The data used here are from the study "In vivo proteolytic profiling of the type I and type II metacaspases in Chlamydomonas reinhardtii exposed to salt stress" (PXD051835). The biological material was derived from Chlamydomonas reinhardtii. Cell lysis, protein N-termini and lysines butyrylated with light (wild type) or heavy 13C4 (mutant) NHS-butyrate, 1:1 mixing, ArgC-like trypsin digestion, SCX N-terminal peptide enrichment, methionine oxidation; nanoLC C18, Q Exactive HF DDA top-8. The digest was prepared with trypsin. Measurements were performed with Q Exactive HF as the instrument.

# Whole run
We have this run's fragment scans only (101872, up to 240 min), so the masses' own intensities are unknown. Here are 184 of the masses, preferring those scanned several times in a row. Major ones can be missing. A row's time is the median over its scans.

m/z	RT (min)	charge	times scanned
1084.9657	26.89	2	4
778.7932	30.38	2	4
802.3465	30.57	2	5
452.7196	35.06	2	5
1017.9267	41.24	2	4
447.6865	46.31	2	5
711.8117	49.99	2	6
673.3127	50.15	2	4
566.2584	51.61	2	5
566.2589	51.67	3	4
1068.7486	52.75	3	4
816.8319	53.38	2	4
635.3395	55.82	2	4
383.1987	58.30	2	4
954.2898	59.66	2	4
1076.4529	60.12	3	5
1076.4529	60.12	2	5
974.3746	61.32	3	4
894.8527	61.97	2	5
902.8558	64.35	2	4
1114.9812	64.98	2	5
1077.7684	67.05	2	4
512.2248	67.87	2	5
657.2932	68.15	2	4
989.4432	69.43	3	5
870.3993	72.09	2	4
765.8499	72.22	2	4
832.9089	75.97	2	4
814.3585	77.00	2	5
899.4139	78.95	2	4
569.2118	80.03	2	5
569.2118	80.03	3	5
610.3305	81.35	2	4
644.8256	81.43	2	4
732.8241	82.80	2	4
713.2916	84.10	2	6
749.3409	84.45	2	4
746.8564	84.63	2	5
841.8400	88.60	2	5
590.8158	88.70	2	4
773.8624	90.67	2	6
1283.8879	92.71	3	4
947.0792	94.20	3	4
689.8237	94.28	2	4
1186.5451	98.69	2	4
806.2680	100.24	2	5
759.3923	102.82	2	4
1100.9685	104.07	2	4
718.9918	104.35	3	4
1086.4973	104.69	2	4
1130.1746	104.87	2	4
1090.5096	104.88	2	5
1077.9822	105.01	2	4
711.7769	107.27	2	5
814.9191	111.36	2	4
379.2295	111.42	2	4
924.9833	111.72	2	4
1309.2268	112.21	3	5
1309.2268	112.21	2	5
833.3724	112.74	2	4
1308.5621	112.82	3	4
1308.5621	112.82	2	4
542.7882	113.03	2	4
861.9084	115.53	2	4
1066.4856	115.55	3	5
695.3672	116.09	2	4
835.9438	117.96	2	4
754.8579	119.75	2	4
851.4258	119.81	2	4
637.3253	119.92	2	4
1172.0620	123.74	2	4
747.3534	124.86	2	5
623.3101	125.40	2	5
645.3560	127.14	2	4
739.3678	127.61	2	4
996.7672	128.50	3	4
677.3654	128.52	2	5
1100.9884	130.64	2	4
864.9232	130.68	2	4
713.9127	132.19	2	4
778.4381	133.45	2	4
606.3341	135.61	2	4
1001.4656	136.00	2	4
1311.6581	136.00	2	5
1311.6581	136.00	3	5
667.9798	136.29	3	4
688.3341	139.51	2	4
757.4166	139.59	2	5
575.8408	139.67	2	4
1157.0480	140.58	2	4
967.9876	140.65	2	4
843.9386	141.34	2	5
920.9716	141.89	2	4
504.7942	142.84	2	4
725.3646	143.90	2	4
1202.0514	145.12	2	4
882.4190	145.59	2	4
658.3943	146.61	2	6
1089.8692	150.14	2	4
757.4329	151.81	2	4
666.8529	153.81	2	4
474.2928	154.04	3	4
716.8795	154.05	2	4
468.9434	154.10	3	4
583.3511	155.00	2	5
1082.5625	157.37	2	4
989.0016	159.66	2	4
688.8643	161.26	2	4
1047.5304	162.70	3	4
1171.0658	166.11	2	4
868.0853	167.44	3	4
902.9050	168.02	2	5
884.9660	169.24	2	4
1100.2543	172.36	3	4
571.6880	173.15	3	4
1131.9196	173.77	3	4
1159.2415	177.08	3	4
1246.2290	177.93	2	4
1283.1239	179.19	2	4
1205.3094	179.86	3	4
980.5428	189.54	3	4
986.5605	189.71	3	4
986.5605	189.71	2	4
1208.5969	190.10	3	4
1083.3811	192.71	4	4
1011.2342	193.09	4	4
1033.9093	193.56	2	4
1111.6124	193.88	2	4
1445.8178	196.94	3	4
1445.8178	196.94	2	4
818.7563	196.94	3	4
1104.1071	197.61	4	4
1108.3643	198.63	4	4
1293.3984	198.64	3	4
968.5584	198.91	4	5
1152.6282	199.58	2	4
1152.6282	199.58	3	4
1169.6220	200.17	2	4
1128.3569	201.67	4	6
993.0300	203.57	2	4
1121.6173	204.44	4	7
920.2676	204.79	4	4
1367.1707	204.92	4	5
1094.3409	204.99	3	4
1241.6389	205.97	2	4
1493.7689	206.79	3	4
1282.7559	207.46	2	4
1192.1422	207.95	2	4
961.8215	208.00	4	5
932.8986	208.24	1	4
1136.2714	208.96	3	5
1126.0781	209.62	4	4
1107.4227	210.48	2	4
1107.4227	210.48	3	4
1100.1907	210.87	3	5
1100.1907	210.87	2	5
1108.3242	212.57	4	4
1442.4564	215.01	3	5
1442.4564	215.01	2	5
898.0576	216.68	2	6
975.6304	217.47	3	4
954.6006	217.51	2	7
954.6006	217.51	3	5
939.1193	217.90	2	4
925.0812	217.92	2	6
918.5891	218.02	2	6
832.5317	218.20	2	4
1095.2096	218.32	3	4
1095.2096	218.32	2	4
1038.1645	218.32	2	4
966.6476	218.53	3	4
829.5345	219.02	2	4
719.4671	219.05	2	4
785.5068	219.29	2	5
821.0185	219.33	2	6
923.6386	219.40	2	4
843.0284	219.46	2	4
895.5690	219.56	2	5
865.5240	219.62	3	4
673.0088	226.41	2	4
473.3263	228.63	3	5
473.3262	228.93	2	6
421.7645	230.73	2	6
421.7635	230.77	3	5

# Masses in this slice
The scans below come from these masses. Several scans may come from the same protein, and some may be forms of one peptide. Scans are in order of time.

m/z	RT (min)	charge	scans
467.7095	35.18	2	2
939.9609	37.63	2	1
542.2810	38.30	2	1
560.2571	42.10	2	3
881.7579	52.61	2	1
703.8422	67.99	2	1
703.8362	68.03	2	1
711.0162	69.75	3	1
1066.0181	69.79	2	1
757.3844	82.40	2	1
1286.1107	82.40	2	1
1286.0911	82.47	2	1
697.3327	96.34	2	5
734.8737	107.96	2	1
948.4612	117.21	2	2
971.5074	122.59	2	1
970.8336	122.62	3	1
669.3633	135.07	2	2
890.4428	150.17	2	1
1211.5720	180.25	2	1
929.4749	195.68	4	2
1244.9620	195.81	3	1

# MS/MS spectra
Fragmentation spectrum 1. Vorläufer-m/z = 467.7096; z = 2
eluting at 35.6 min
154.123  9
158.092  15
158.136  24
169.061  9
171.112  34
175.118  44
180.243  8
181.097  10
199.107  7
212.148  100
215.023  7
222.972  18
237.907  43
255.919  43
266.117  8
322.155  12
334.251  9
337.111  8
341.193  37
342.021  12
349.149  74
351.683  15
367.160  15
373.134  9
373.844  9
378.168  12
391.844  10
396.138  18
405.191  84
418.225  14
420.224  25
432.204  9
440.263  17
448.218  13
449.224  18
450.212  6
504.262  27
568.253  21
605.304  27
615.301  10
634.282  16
Suggested sequence: [Gln->pyro-Glu]-QGPTVM[Oxidation]M[Oxidation]R [about even]
Peak assignments: y1-NH3 at 158.092, b2 at 169.061, y1 at 175.118, b3 at 266.117, y2 at 322.155, b4-H2O at 349.149, b4 at 367.160, y3-CH4SO at 405.191, b5-H2O at 448.218, y4-CH4SO at 504.262, y4 at 568.253, y5-CH4SO at 605.304

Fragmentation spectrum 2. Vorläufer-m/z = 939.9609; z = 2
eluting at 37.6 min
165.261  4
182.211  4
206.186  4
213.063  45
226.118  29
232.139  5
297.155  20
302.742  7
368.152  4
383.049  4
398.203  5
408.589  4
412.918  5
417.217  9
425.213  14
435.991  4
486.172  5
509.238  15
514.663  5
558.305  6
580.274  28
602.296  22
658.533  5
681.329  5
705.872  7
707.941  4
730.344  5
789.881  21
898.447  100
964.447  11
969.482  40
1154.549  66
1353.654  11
Suggested sequence: QTAPQAQGQAPAQGQGQGR [almost certain]
Peak assignments: internal PQ at 226.118, y2 at 232.139, internal APQ at 297.155, b4 at 398.203, y4 at 417.217, internal PQAQ at 425.213, b5-NH3 at 509.238, b6-NH3 at 580.274, y6 at 602.296, y7 at 730.344, y16++ at 789.881, y9 at 898.447, b10-NH3 at 964.447, y10 at 969.482, y12 at 1154.549, y14 at 1353.654

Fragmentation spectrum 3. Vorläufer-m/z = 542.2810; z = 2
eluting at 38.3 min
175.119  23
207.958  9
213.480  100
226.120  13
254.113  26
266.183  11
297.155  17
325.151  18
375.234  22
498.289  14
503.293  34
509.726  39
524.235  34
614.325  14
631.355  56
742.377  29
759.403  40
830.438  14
Suggested sequence: [Gln->pyro-Glu]-QAAAQQQSLR [almost certain]
Peak assignments: y1 at 175.119, a3 at 226.120, b3 at 254.113, a4 at 297.155, b4 at 325.151, y3 at 375.234, y4 at 503.293, y5-NH3 at 614.325, y5 at 631.355, y6-NH3 at 742.377, y6 at 759.403, y7 at 830.438

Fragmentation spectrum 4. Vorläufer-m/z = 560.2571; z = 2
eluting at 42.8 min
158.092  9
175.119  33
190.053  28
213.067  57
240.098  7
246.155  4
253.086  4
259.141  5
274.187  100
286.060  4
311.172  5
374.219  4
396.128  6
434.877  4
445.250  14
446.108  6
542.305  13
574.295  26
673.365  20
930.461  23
Suggested sequence: [Acetyl]-M[Oxidation]EQVEAQAR [almost certain]
Peak assignments: y1-NH3 at 158.092, y1 at 175.119, b1 at 190.053, y2 at 246.155, y3 at 374.219, y4 at 445.250, y5 at 574.295, y6 at 673.365, y8 at 930.461

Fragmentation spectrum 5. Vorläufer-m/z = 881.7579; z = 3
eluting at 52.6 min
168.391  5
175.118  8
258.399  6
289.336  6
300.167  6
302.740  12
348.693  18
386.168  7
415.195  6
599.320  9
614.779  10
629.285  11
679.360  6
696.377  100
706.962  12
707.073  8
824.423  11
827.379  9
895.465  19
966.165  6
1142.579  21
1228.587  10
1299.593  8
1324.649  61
Suggested sequence: ASAGGAGASAAAGSSATAPSSSAAQPPQAQR as its M+2 isotope [about even]
Peak assignments: y1 at 175.118, y5++ at 300.167, y6++ at 348.693, b6 at 415.195, y5 at 599.320, y6-NH3 at 679.360, y6 at 696.377, y7 at 824.423, y8 at 895.465, b18-H2O at 1299.593, y13 at 1324.649

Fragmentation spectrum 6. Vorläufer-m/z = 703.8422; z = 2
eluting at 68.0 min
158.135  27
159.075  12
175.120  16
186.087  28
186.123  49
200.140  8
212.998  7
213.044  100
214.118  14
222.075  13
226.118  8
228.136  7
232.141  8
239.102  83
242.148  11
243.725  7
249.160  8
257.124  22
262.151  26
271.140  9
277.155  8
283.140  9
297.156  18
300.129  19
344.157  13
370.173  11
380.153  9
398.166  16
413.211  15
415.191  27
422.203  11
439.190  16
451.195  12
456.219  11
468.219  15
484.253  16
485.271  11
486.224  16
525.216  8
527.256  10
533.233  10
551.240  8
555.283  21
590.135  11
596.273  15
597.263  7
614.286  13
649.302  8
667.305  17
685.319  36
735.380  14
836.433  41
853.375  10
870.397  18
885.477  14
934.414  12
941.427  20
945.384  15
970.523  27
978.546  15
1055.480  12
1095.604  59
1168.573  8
Suggested sequence: ASANAAQAANANLYG [almost certain]
Peak assignments: b2 at 159.075, y2 at 239.102, internal ANA at 257.124, internal AAQ at 271.140, internal NAN at 300.129, b4 at 344.157, b5-NH3 at 398.166, internal NANL at 413.211, b5 at 415.191, b6-H2O at 468.219, b6 at 486.224, b7-H2O at 596.273, b7-NH3 at 597.263, b7 at 614.286, b8-H2O at 667.305, b8 at 685.319, b10-NH3 at 853.375, b10 at 870.397, b11 at 941.427, b12 at 1055.480, b13 at 1168.573

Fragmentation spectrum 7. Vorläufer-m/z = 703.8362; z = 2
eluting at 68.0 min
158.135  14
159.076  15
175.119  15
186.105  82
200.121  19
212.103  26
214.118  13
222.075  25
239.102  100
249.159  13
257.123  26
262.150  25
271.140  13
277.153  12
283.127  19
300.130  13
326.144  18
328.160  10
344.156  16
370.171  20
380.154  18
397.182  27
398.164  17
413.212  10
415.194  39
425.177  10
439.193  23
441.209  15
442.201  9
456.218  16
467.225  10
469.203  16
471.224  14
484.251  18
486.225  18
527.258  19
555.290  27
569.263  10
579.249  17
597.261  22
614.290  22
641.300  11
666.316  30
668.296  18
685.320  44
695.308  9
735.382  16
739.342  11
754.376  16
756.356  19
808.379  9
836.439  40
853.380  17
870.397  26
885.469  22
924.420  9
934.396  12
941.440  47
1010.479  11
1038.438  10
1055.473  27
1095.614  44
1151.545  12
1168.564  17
Same precursor as scan 6 and at about the same time. The peaks in common include scan 6's b6, b7, b8, b10, b11, b12, b13 and y2.
Suggested sequence: ASANAAQAANANLYG [almost certain]
Peak assignments: b2 at 159.076, b3-H2O at 212.103, y2 at 239.102, internal LY-CO at 249.159, internal ANA at 257.123, internal AAQ at 271.140, internal LY at 277.153, internal NAN at 300.130, b4-H2O at 326.144, internal ANAA at 328.160, b4 at 344.156, b5-H2O at 397.182, b5-NH3 at 398.164, internal NANL at 413.212, b5 at 415.194, b6-NH3 at 469.203, b6 at 486.225, b7-NH3 at 597.261, b7 at 614.290, b8-NH3 at 668.296, b8 at 685.320, b9-NH3 at 739.342, b9 at 756.356, b10-NH3 at 853.380, b10 at 870.397, b11-NH3 at 924.420, b11 at 941.440, b12 at 1055.473, b13-NH3 at 1151.545, b13 at 1168.564

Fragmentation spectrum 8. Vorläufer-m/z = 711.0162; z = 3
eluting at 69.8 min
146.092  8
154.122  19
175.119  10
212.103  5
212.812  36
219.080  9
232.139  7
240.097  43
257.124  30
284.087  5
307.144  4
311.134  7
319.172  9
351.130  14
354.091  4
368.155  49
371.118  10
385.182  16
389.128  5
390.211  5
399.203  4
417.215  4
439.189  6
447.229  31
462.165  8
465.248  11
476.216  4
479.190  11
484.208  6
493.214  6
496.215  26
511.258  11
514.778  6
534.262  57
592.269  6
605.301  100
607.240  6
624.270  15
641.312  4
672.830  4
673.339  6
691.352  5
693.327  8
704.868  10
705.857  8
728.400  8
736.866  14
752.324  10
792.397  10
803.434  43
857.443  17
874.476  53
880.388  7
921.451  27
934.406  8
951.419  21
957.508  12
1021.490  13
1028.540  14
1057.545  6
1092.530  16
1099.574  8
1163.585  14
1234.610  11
Suggested sequence: QQQQQQQAAAM[Oxidation]AK[Butyryl]ASGASGR [highly likely]
Peak assignments: y1 at 175.119, internal AM[Oxidation] at 219.080, y2 at 232.139, b2-NH3 at 240.097, b2 at 257.124, y3 at 319.172, b3-NH3 at 368.155, b3 at 385.182, y4 at 390.211, internal M[Oxidation]AK[Butyryl] at 417.215, y5 at 447.229, b4-NH3 at 496.215, y10++ at 511.258, y6 at 534.262, y7 at 605.301, b5-NH3 at 624.270, y14-H2O++ at 672.830, y14-NH3++ at 673.339, y15-H2O++ at 736.866, b6-NH3 at 752.324, y8 at 803.434, y9-NH3 at 857.443, y9 at 874.476, b7-NH3 at 880.388, b8-NH3 at 951.419, y10-CH4SO at 957.508, y11-CH4SO at 1028.540, y11 at 1092.530, y12 at 1163.585, y13 at 1234.610

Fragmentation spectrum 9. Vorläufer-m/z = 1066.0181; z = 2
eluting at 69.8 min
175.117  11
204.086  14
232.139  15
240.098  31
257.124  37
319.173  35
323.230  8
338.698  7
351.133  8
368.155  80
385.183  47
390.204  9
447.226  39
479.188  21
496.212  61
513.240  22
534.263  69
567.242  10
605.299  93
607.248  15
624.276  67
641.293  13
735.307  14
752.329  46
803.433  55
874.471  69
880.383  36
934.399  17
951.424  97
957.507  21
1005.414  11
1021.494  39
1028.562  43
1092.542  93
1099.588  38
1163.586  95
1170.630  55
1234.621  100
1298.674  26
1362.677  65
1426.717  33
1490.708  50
The same neutral mass as scan 8, at another charge and at about the same time. Recurring here: scan 8's y5, y6, y7, y8, y9, y11, y12 and y13.
Suggested sequence: QQQQQQQAAAM[Oxidation]AK[Butyryl]ASGASGR [highly likely]
Peak assignments: y1 at 175.117, y2 at 232.139, b2-NH3 at 240.098, b2 at 257.124, y3 at 319.173, b3-NH3 at 368.155, b3 at 385.183, y4 at 390.204, y5 at 447.226, b4-NH3 at 496.212, b4 at 513.240, y6 at 534.263, y7 at 605.299, b5-NH3 at 624.276, b5 at 641.293, b6-NH3 at 752.329, y8 at 803.433, y9 at 874.471, b7-NH3 at 880.383, b8-NH3 at 951.424, y10-CH4SO at 957.507, y10 at 1021.494, y11 at 1092.542, y12-CH4SO at 1099.588, y12 at 1163.586, y13 at 1234.621, y14-CH4SO at 1298.674, y14 at 1362.677

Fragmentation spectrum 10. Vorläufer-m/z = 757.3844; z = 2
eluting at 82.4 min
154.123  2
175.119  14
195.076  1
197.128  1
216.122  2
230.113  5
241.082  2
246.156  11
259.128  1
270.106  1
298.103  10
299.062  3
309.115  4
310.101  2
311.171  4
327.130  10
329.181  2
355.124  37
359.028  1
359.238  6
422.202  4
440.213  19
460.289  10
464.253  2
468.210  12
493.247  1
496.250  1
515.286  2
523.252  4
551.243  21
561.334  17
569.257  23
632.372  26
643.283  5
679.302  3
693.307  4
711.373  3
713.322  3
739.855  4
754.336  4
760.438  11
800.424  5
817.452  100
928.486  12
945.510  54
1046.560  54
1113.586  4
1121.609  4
Suggested sequence: [Gln->pyro-Glu]-QEGGLTQGQATTLAR [almost certain]
Peak assignments: y1 at 175.119, internal TQ at 230.113, b2 at 241.082, y2 at 246.156, a3 at 270.106, b3 at 298.103, a4 at 327.130, internal GGLT at 329.181, b4 at 355.124, y3 at 359.238, a5 at 440.213, y4 at 460.289, y9-H2O++ at 464.253, b5 at 468.210, b6-H2O at 551.243, y5 at 561.334, b6 at 569.257, y6 at 632.372, b7-H2O at 679.302, b8 at 754.336, y7 at 760.438, y8-NH3 at 800.424, y8 at 817.452, y9-NH3 at 928.486, y9 at 945.510, y10 at 1046.560

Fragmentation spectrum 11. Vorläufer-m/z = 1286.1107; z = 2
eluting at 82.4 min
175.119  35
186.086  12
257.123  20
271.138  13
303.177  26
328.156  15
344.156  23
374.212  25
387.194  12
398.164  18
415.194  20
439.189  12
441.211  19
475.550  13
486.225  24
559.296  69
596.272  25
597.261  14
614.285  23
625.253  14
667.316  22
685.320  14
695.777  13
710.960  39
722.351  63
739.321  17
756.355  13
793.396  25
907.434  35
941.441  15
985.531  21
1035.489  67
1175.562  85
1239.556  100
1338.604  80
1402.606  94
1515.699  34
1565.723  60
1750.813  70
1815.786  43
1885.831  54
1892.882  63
Suggested sequence: ASANAAQAANANLYGM[Oxidation]GANAYGQAGAR as its M+1 isotope [more likely than not]; alternatively ASANAAQAANAN[Deamidated]LYGM[Oxidation]GANAYGQAGAR [less likely]
Peak assignments under the best match: y1 at 175.119, internal AN at 186.086, internal ANA at 257.123, internal AAQ at 271.138, y3 at 303.177, b4 at 344.156, y4 at 374.212, a5 at 387.194, b5-NH3 at 398.164, b5 at 415.194, b6 at 486.225, y6 at 559.296, b7-H2O at 596.272, b7-NH3 at 597.261, b7 at 614.285, b8-H2O at 667.316, b8 at 685.320, y7 at 722.351, b9 at 756.355, y8 at 793.396, y9 at 907.434, b11 at 941.441, y11 at 1035.489, y13 at 1239.556, y14-CH4SO at 1338.604, y14 at 1402.606, y15 at 1515.699, y18-CH4SO at 1750.813, y19 at 1885.831, y20-CH4SO at 1892.882

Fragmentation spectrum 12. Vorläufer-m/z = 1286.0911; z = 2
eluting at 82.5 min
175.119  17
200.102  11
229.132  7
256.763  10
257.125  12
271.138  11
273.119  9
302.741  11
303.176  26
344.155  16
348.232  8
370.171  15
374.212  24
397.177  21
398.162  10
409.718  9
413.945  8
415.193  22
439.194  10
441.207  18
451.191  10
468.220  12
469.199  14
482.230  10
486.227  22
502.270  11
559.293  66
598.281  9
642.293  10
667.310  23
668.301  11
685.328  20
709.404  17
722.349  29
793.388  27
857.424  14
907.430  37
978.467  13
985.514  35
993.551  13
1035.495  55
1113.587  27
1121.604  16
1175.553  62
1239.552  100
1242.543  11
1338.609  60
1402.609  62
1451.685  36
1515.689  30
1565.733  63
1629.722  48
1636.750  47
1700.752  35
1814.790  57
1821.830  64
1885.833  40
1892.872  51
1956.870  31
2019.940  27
Suggested sequence: ASANAAQAANANLYGM[Oxidation]GANAYGQAGAR as its M+1 isotope [almost certain]
Peak assignments: y1 at 175.119, internal AQ at 200.102, y2-NH3 at 229.132, internal ANA at 257.125, internal AAQ at 271.138, internal SAN at 273.119, y3 at 303.176, b4 at 344.155, y4 at 374.212, b5-H2O at 397.177, b5-NH3 at 398.162, b5 at 415.193, b6-H2O at 468.220, b6-NH3 at 469.199, b6 at 486.227, y5 at 502.270, y6 at 559.293, b8-H2O at 667.310, b8-NH3 at 668.301, b8 at 685.328, y7 at 722.349, y8 at 793.388, y9 at 907.430, y10 at 978.467, y11 at 1035.495, y13-CH4SO at 1175.553, y13 at 1239.552, y14-CH4SO at 1338.609, y14 at 1402.609, y15-CH4SO at 1451.685, y15 at 1515.689, y16-CH4SO at 1565.733, y16 at 1629.722, y17 at 1700.752, y18 at 1814.790, y19 at 1885.833, y20 at 1956.870

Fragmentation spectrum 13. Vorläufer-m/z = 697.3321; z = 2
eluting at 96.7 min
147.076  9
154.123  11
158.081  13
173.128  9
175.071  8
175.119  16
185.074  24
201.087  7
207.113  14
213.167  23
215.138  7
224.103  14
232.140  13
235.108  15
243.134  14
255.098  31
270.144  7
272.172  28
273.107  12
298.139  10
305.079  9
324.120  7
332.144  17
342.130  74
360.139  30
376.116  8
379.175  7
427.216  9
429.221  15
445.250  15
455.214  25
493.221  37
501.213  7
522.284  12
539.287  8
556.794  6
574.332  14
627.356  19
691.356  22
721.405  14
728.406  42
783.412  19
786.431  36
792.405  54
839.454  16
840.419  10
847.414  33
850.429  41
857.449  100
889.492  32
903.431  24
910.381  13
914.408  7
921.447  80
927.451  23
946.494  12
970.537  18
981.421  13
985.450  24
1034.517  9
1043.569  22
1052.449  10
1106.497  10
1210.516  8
Suggested sequence: IEEELGENAVYAG [more likely than not]
Peak assignments: y2 at 147.076, a2 at 215.138, b2 at 243.134, b4 at 501.213, b8 at 914.408, b9 at 985.450

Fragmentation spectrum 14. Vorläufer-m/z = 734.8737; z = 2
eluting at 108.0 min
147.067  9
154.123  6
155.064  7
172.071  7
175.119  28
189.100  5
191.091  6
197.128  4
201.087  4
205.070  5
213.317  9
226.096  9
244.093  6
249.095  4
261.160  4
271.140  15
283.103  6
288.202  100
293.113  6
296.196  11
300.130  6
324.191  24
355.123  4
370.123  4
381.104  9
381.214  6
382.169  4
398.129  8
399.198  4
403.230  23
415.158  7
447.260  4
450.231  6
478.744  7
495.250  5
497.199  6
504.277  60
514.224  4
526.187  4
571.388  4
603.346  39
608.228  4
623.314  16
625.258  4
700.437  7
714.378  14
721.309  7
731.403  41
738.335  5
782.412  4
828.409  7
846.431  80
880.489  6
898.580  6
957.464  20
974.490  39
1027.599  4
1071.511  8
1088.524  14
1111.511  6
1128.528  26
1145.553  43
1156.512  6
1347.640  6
Suggested sequence: [Gln->pyro-Glu]-QLVGNQDQVTDLR [almost certain]
Peak assignments: internal GN at 172.071, y1 at 175.119, a2 at 197.128, internal QD at 244.093, internal VGN at 271.140, y2 at 288.202, a3 at 296.196, internal GNQ at 300.130, b3 at 324.191, b4 at 381.214, internal VGNQ at 399.198, y3 at 403.230, internal GNQD at 415.158, y8-H2O++ at 478.744, y4 at 504.277, y5 at 603.346, b6 at 623.314, y6-NH3 at 714.378, b7-NH3 at 721.309, y6 at 731.403, b7 at 738.335, y7 at 846.431, y8-NH3 at 957.464, y8 at 974.490, y9-NH3 at 1071.511, y9 at 1088.524, y10-NH3 at 1128.528, y10 at 1145.553

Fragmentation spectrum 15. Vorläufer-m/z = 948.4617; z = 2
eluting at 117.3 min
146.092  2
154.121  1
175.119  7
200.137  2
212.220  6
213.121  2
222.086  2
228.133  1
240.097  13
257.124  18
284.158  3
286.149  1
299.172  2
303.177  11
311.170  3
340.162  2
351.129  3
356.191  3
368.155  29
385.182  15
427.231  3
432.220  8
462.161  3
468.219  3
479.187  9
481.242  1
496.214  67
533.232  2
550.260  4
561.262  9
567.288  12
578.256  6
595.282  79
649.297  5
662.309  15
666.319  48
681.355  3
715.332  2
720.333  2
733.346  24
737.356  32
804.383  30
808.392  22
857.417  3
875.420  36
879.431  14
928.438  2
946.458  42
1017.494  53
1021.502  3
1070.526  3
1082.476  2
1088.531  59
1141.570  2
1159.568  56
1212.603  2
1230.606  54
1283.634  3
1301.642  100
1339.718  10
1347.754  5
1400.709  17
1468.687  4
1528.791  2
Suggested sequence: [Gln->pyro-Glu]-QQQQVAAAAAAAAATEEQR [almost certain]
Peak assignments: y1 at 175.119, internal QV-CO at 200.137, b2-H2O at 222.086, internal QV at 228.133, b2 at 240.097, internal QQ at 257.124, y2-NH3 at 286.149, internal QVA at 299.172, y2 at 303.177, a3 at 340.162, b3-NH3 at 351.129, internal QQV at 356.191, b3 at 368.155, internal QQQ at 385.182, internal QQVA at 427.231, y3 at 432.220, a4 at 468.219, b4-NH3 at 479.187, b4 at 496.214, y4 at 561.262, a5 at 567.288, b5-NH3 at 578.256, b5 at 595.282, b6-NH3 at 649.297, y5 at 662.309, b6 at 666.319, y6-H2O at 715.332, b7-NH3 at 720.333, y6 at 733.346, b7 at 737.356, y7 at 804.383, b8 at 808.392, y8-H2O at 857.417, y8 at 875.420, b9 at 879.431, y9-H2O at 928.438, y9 at 946.458, y10 at 1017.494, b11 at 1021.502, y11-H2O at 1070.526, y11 at 1088.531, y12 at 1159.568, y13-H2O at 1212.603, y13 at 1230.606, y14-H2O at 1283.634, y14 at 1301.642, y15 at 1400.709

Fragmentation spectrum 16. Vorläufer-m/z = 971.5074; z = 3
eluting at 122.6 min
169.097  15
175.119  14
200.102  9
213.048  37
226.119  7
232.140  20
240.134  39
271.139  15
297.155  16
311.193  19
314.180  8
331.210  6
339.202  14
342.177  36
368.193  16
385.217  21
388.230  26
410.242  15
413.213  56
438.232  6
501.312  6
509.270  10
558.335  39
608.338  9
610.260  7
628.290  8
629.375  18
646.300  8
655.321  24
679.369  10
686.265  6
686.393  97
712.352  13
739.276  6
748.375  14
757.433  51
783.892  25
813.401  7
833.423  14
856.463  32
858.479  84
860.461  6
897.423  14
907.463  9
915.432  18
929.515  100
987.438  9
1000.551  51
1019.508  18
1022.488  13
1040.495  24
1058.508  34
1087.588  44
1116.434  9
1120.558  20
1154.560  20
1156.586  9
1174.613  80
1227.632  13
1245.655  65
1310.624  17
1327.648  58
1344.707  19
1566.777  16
Suggested sequence: AAGAAAPTTTSSAPTAPAAVASSAATAGAGLGVGR as its M+2 isotope [almost certain]
Peak assignments: internal AP at 169.097, y1 at 175.119, b3 at 200.102, y2 at 232.140, internal AAP at 240.134, b4 at 271.139, y3-NH3 at 314.180, y3 at 331.210, internal PAAV at 339.202, b5 at 342.177, a6 at 385.217, y4 at 388.230, internal PAAVA at 410.242, b6 at 413.213, internal PTAPA at 438.232, y5 at 501.312, internal PTAPAA at 509.270, y6 at 558.335, y7 at 629.375, y8 at 686.393, y9 at 757.433, b10 at 813.401, y10 at 858.479, y11 at 929.515, y12 at 1000.551, b13-H2O at 1040.495, b13 at 1058.508, y13 at 1087.588, y14 at 1174.613, y15-H2O at 1227.632, y15 at 1245.655, b16 at 1327.648, b19 at 1566.777

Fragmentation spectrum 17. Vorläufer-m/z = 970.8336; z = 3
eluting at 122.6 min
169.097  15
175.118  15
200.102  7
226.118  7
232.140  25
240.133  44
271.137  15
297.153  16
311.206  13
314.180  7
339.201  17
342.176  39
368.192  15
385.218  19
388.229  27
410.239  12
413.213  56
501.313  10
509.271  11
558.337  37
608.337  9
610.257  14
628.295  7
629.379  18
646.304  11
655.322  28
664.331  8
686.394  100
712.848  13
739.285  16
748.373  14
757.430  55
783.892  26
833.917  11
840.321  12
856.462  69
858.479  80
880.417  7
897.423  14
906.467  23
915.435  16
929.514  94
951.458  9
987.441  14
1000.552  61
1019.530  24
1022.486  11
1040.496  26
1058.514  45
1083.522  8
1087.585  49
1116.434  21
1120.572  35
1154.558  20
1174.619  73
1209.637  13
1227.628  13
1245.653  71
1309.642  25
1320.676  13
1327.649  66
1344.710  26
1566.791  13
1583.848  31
Suggested sequence: AAGAAAPTTTSSAPTAPAAVASSAATAGAGLGVGR [almost certain]
Peak assignments: internal AP at 169.097, y1 at 175.118, b3 at 200.102, y2 at 232.140, internal AAP at 240.133, b4 at 271.137, y3-NH3 at 314.180, internal PAAV at 339.201, b5 at 342.176, a6 at 385.218, y4 at 388.229, internal PAAVA at 410.239, b6 at 413.213, y5 at 501.313, internal PTAPAA at 509.271, y6 at 558.337, y8 at 686.394, y9 at 757.430, y10 at 858.479, y11 at 929.514, y12 at 1000.552, b13-H2O at 1040.496, b13 at 1058.514, y13 at 1087.585, y14 at 1174.619, y15 at 1245.653, b16-H2O at 1309.642, y31++ at 1320.676, b16 at 1327.649, y16 at 1344.710, y19 at 1583.848

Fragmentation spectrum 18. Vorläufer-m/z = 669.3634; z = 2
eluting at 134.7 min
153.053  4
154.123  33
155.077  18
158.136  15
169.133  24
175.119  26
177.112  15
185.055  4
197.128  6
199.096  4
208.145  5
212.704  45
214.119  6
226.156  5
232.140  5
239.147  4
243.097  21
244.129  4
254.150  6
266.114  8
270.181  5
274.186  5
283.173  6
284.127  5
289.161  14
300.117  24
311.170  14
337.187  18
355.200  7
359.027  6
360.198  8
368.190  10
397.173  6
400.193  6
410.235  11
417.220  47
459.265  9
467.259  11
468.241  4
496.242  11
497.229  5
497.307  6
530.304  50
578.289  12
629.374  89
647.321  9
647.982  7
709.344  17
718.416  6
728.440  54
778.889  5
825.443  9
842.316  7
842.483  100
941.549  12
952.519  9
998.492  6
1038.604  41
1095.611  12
Suggested sequence: [Acetyl]-AEGPVNVVLGAGGR [almost certain]
Peak assignments: internal PV-CO at 169.133, y1 at 175.119, internal PV at 197.128, internal VN at 214.119, y2 at 232.140, b2 at 243.097, internal GPV at 254.150, internal VLG at 270.181, y3 at 289.161, b3 at 300.117, internal PVN at 311.170, y4 at 360.198, internal GPVN at 368.190, b4 at 397.173, y5-NH3 at 400.193, y5 at 417.220, a5 at 468.241, b5 at 496.242, y6 at 530.304, y7 at 629.374, b7 at 709.344, y8 at 728.440, y9 at 842.483, y10 at 941.549, y11 at 1038.604

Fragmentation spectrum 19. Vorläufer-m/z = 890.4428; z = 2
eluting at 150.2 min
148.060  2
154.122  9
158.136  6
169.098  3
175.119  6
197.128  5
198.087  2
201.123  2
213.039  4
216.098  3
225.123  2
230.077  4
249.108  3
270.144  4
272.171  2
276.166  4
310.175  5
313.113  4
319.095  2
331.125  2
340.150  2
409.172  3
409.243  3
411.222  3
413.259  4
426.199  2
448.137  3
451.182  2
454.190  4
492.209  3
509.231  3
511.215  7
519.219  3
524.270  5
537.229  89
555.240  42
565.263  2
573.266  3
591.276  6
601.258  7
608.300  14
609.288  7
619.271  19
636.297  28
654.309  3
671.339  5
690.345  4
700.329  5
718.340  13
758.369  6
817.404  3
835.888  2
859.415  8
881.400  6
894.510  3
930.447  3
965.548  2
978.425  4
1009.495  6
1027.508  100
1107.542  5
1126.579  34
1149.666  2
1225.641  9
Suggested sequence: [Gln->pyro-Glu]-QIDNTVVPATSFDVYK [almost certain]
Peak assignments: internal PA at 169.098, a2 at 197.128, internal NT-H2O at 198.087, internal TV at 201.123, internal NT at 216.098, b2 at 225.123, internal DN at 230.077, internal PAT at 270.144, y2 at 310.175, internal DNT-H2O at 313.113, internal DNT at 331.125, b3 at 340.150, y3 at 409.243, a4 at 426.199, internal TSFD at 451.182, b4 at 454.190, y4 at 524.270, b5-H2O at 537.229, b5 at 555.240, internal PATSFD at 619.271, b6-H2O at 636.297, b6 at 654.309, y5 at 671.339, y6 at 758.369, y7 at 859.415, y8 at 930.447, y9-H2O at 1009.495, y9 at 1027.508, y10 at 1126.579, y11 at 1225.641

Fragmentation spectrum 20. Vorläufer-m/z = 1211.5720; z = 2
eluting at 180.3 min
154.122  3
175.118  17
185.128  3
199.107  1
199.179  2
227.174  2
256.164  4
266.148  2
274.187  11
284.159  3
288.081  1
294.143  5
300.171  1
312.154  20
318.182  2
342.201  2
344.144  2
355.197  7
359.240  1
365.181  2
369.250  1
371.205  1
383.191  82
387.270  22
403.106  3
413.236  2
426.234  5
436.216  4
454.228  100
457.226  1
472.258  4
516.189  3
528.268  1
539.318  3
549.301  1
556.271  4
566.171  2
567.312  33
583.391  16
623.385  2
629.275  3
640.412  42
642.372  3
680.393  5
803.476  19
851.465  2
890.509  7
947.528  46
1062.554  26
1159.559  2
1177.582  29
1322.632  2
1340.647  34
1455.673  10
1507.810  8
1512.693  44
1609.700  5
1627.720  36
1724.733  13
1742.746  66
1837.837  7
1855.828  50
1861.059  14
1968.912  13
Suggested sequence: [Gln->pyro-Glu]-QSIAALLDDGDYDDGSYGPVLVR [almost certain]
Peak assignments: y1 at 175.118, internal IA at 185.128, internal LL-CO at 199.179, internal LL at 227.174, internal IAA at 256.164, y2 at 274.187, a3 at 284.159, internal DDG at 288.081, b3-H2O at 294.143, b3 at 312.154, internal LLD at 342.201, internal LDD at 344.144, a4 at 355.197, b4-H2O at 365.181, internal IAAL at 369.250, b4 at 383.191, y3 at 387.270, internal DDGD at 403.106, internal ALLD at 413.236, a5 at 426.234, b5-H2O at 436.216, b5 at 454.228, internal LLDD at 457.226, a6 at 539.318, b6-H2O at 549.301, b6 at 567.312, y5 at 583.391, y6-NH3 at 623.385, y6 at 640.412, b7 at 680.393, y7 at 803.476, y8 at 890.509, y9 at 947.528, y10 at 1062.554, y11 at 1177.582, y12-H2O at 1322.632, y12 at 1340.647, y13 at 1455.673, y14 at 1512.693, y15-H2O at 1609.700, y15 at 1627.720, y16-H2O at 1724.733, y16 at 1742.746, y17 at 1855.828, y18 at 1968.912

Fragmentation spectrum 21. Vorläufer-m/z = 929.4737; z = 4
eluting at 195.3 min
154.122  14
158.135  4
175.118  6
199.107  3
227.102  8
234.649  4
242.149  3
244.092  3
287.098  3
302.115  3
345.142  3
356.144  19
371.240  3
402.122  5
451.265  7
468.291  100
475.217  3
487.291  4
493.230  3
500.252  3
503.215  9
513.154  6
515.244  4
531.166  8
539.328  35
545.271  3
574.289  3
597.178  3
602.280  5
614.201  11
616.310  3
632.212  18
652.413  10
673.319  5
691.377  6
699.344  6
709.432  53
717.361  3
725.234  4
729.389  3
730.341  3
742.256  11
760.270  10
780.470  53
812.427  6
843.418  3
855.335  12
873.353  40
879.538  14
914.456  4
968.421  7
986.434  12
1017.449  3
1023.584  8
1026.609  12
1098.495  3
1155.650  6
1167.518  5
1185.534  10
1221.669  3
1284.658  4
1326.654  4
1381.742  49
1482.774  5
Suggested sequence: MSGDNDTQLIQAKMATLGLDQTPEEFVAGLAPPVR as its M+1 isotope [more likely than not]; alternatively MSGDN[Deamidated]DTQLIQAKMATLGLDQTPEEFVAGLAPPVR [less likely]
Peak assignments under the best match: y1 at 175.118, internal TP at 199.107, internal PE at 227.102, y4++ at 234.649, internal QL at 242.149, internal DQ at 244.092, internal GDN at 287.098, internal DTQ at 345.142, internal PEE at 356.144, y3 at 371.240, internal GDND at 402.122, y4-NH3 at 451.265, y4 at 468.291, internal PEEF at 503.215, y5 at 539.328, internal PEEFV at 602.280, y6 at 652.413, internal PEEFVA at 673.319, y13++ at 691.377, y7 at 709.432, y8 at 780.470, y9 at 879.538, y10 at 1026.609, y11 at 1155.650, y13 at 1381.742

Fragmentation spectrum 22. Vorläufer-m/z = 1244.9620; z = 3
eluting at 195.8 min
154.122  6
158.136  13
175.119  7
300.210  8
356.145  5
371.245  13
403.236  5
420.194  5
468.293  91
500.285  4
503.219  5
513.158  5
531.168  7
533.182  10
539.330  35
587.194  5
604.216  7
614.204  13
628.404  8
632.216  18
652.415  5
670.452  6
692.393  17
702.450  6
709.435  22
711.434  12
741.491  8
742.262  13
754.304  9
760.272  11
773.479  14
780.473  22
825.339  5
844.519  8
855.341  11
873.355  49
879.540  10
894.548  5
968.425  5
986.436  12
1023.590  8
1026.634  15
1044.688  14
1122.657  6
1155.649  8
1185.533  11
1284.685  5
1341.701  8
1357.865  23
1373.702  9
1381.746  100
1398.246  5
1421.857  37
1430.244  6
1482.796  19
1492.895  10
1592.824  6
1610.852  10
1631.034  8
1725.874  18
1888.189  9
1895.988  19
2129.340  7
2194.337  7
Suggested sequence: MSGDNDTQLIQAKM[Oxidation]ATLGLDQTPEEFVAGLAPPVR as its M+3 isotope [more likely than not]; alternatively M[Oxidation]SGDNDTQLIQAKMATLGLDQTPEEFVAGLAPPVR as its M+3 isotope [less likely]
Peak assignments under the best match: y1 at 175.119, internal PEE at 356.145, y4 at 468.293, y5 at 539.330, y6 at 652.415, y7 at 709.435, y8 at 780.473, y9 at 879.540, y11 at 1155.649, y12 at 1284.685, y13 at 1381.746, y14 at 1482.796, y15 at 1610.852, y16 at 1725.874, y18 at 1895.988

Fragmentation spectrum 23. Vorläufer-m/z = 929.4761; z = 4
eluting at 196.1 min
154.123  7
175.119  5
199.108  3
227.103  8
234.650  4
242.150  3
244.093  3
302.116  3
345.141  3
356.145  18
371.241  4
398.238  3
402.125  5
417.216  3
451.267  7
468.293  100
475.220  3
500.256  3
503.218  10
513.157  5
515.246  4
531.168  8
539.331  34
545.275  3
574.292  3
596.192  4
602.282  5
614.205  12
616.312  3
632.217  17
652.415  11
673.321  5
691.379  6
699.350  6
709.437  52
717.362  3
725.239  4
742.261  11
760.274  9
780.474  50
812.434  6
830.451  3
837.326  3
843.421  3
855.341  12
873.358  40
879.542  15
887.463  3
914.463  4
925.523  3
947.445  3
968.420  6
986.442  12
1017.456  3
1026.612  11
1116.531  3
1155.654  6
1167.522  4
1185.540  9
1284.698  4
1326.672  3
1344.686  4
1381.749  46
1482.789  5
Suggested sequence: MSGDNDTQLIQAKMATLGLDQTPEEFVAGLAPPVR as its M+1 isotope [highly likely]
Peak assignments: y1 at 175.119, internal TP at 199.108, internal PE at 227.103, y4++ at 234.650, internal QL at 242.150, internal DQ at 244.093, internal DTQ at 345.141, internal PEE at 356.145, y3 at 371.241, internal GDND at 402.125, internal MATL at 417.216, y4-NH3 at 451.267, y4 at 468.293, internal PEEF at 503.218, y5 at 539.331, internal PEEFV at 602.282, y6 at 652.415, internal PEEFVA at 673.321, y13++ at 691.379, y7 at 709.437, y8 at 780.474, y9 at 879.542, y10 at 1026.612, b21++ at 1116.531, y11 at 1155.654, y12 at 1284.698, y13 at 1381.749, y14 at 1482.789

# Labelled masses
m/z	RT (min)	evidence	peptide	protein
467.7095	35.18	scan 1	[Gln->pyro-Glu]-QGPTVM[Oxidation]M[Oxidation]R (uncertain)	AAA+ ATPase domain-containing protein (A0A2K3E2P7), if the peptide is right
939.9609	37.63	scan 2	QTAPQAQGQAPAQGQGQGR	GrpE protein homolog (A0A2K3CYR7)
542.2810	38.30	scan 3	[Gln->pyro-Glu]-QAAAQQQSLR	GrpE protein homolog (A0A2K3CYR7)
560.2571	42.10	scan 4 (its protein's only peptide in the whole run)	[Acetyl]-M[Oxidation]EQVEAQAR	Uncharacterized protein (A0A2K3D5A5) (rests on one peptide)
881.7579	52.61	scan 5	ASAGGAGASAAAGSSATAPSSSAAQPPQAQR as its M+2 isotope (uncertain)	RING-type domain-containing protein (A0A2K3D986), if the peptide is right
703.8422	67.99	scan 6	ASANAAQAANANLYG	Uncharacterized protein (A0A2K3DCX4)
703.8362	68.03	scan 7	ASANAAQAANANLYG	Uncharacterized protein (A0A2K3DCX4)
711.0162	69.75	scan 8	QQQQQQQAAAM[Oxidation]AK[Butyryl]ASGASGR	Uncharacterized protein (A0A2K3DCX4)
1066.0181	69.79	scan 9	QQQQQQQAAAM[Oxidation]AK[Butyryl]ASGASGR	Uncharacterized protein (A0A2K3DCX4)
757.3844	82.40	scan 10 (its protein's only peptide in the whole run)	[Gln->pyro-Glu]-QEGGLTQGQATTLAR	FHA domain-containing protein (A0A2K3DVT6) (rests on one peptide)
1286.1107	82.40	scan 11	ASANAAQAANANLYGM[Oxidation]GANAYGQAGAR as its M+1 isotope (uncertain)	Uncharacterized protein (A0A2K3DCX4)
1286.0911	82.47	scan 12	ASANAAQAANANLYGM[Oxidation]GANAYGQAGAR as its M+1 isotope	Uncharacterized protein (A0A2K3DCX4)
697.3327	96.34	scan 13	IEEELGENAVYAG (uncertain)	phosphopyruvate hydratase (A8JH98), if the peptide is right
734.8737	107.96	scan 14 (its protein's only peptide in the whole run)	[Gln->pyro-Glu]-QLVGNQDQVTDLR	U3 small nucleolar RNA-associated protein 13 C-terminal domain-containing protein (A0A2K3DKU8) (rests on one peptide)
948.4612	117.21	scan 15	[Gln->pyro-Glu]-QQQQVAAAAAAAAATEEQR	GrpE protein homolog (A0A2K3CYR7)
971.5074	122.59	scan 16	AAGAAAPTTTSSAPTAPAAVASSAATAGAGLGVGR as its M+2 isotope	GrpE protein homolog (A0A2K3CYR7)
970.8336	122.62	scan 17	AAGAAAPTTTSSAPTAPAAVASSAATAGAGLGVGR	GrpE protein homolog (A0A2K3CYR7)
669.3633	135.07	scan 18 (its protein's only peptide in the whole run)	[Acetyl]-AEGPVNVVLGAGGR	NAD(P)-binding domain-containing protein (A8HT63) (rests on one peptide)
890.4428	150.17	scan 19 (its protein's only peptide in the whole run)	[Gln->pyro-Glu]-QIDNTVVPATSFDVYK	Pherophorin domain-containing protein (A0A2K3E1H8) (rests on one peptide)
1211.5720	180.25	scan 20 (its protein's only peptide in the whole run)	[Gln->pyro-Glu]-QSIAALLDDGDYDDGSYGPVLVR	Cytochrome c peroxidase, mitochondrial (A0A2K3DF40) (rests on one peptide)
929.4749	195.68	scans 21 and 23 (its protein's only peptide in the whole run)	MSGDNDTQLIQAKMATLGLDQTPEEFVAGLAPPVR as its M+1 isotope	Uncharacterized protein (A8J513) (rests on one peptide)
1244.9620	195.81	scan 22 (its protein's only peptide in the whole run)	MSGDNDTQLIQAKM[Oxidation]ATLGLDQTPEEFVAGLAPPVR as its M+3 isotope (site uncertain)	Uncharacterized protein (A8J513) (rests on one peptide)

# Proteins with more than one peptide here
- Scans 2, 3, 15, 16 and 17: 4 peptides of GrpE protein homolog (CHLRE_14g632000v5, A0A2K3CYR7). These scans cover residues 264-282, 473-491, 660-669 and 1040-1074 of its 1442 residues.
- Scans 6, 7, 8, 9, 11 and 12: 3 peptides of Uncharacterized protein (CHLRE_09g400050v5, A0A2K3DCX4). These scans cover residues 351-370 and 444-470 of its 588 residues.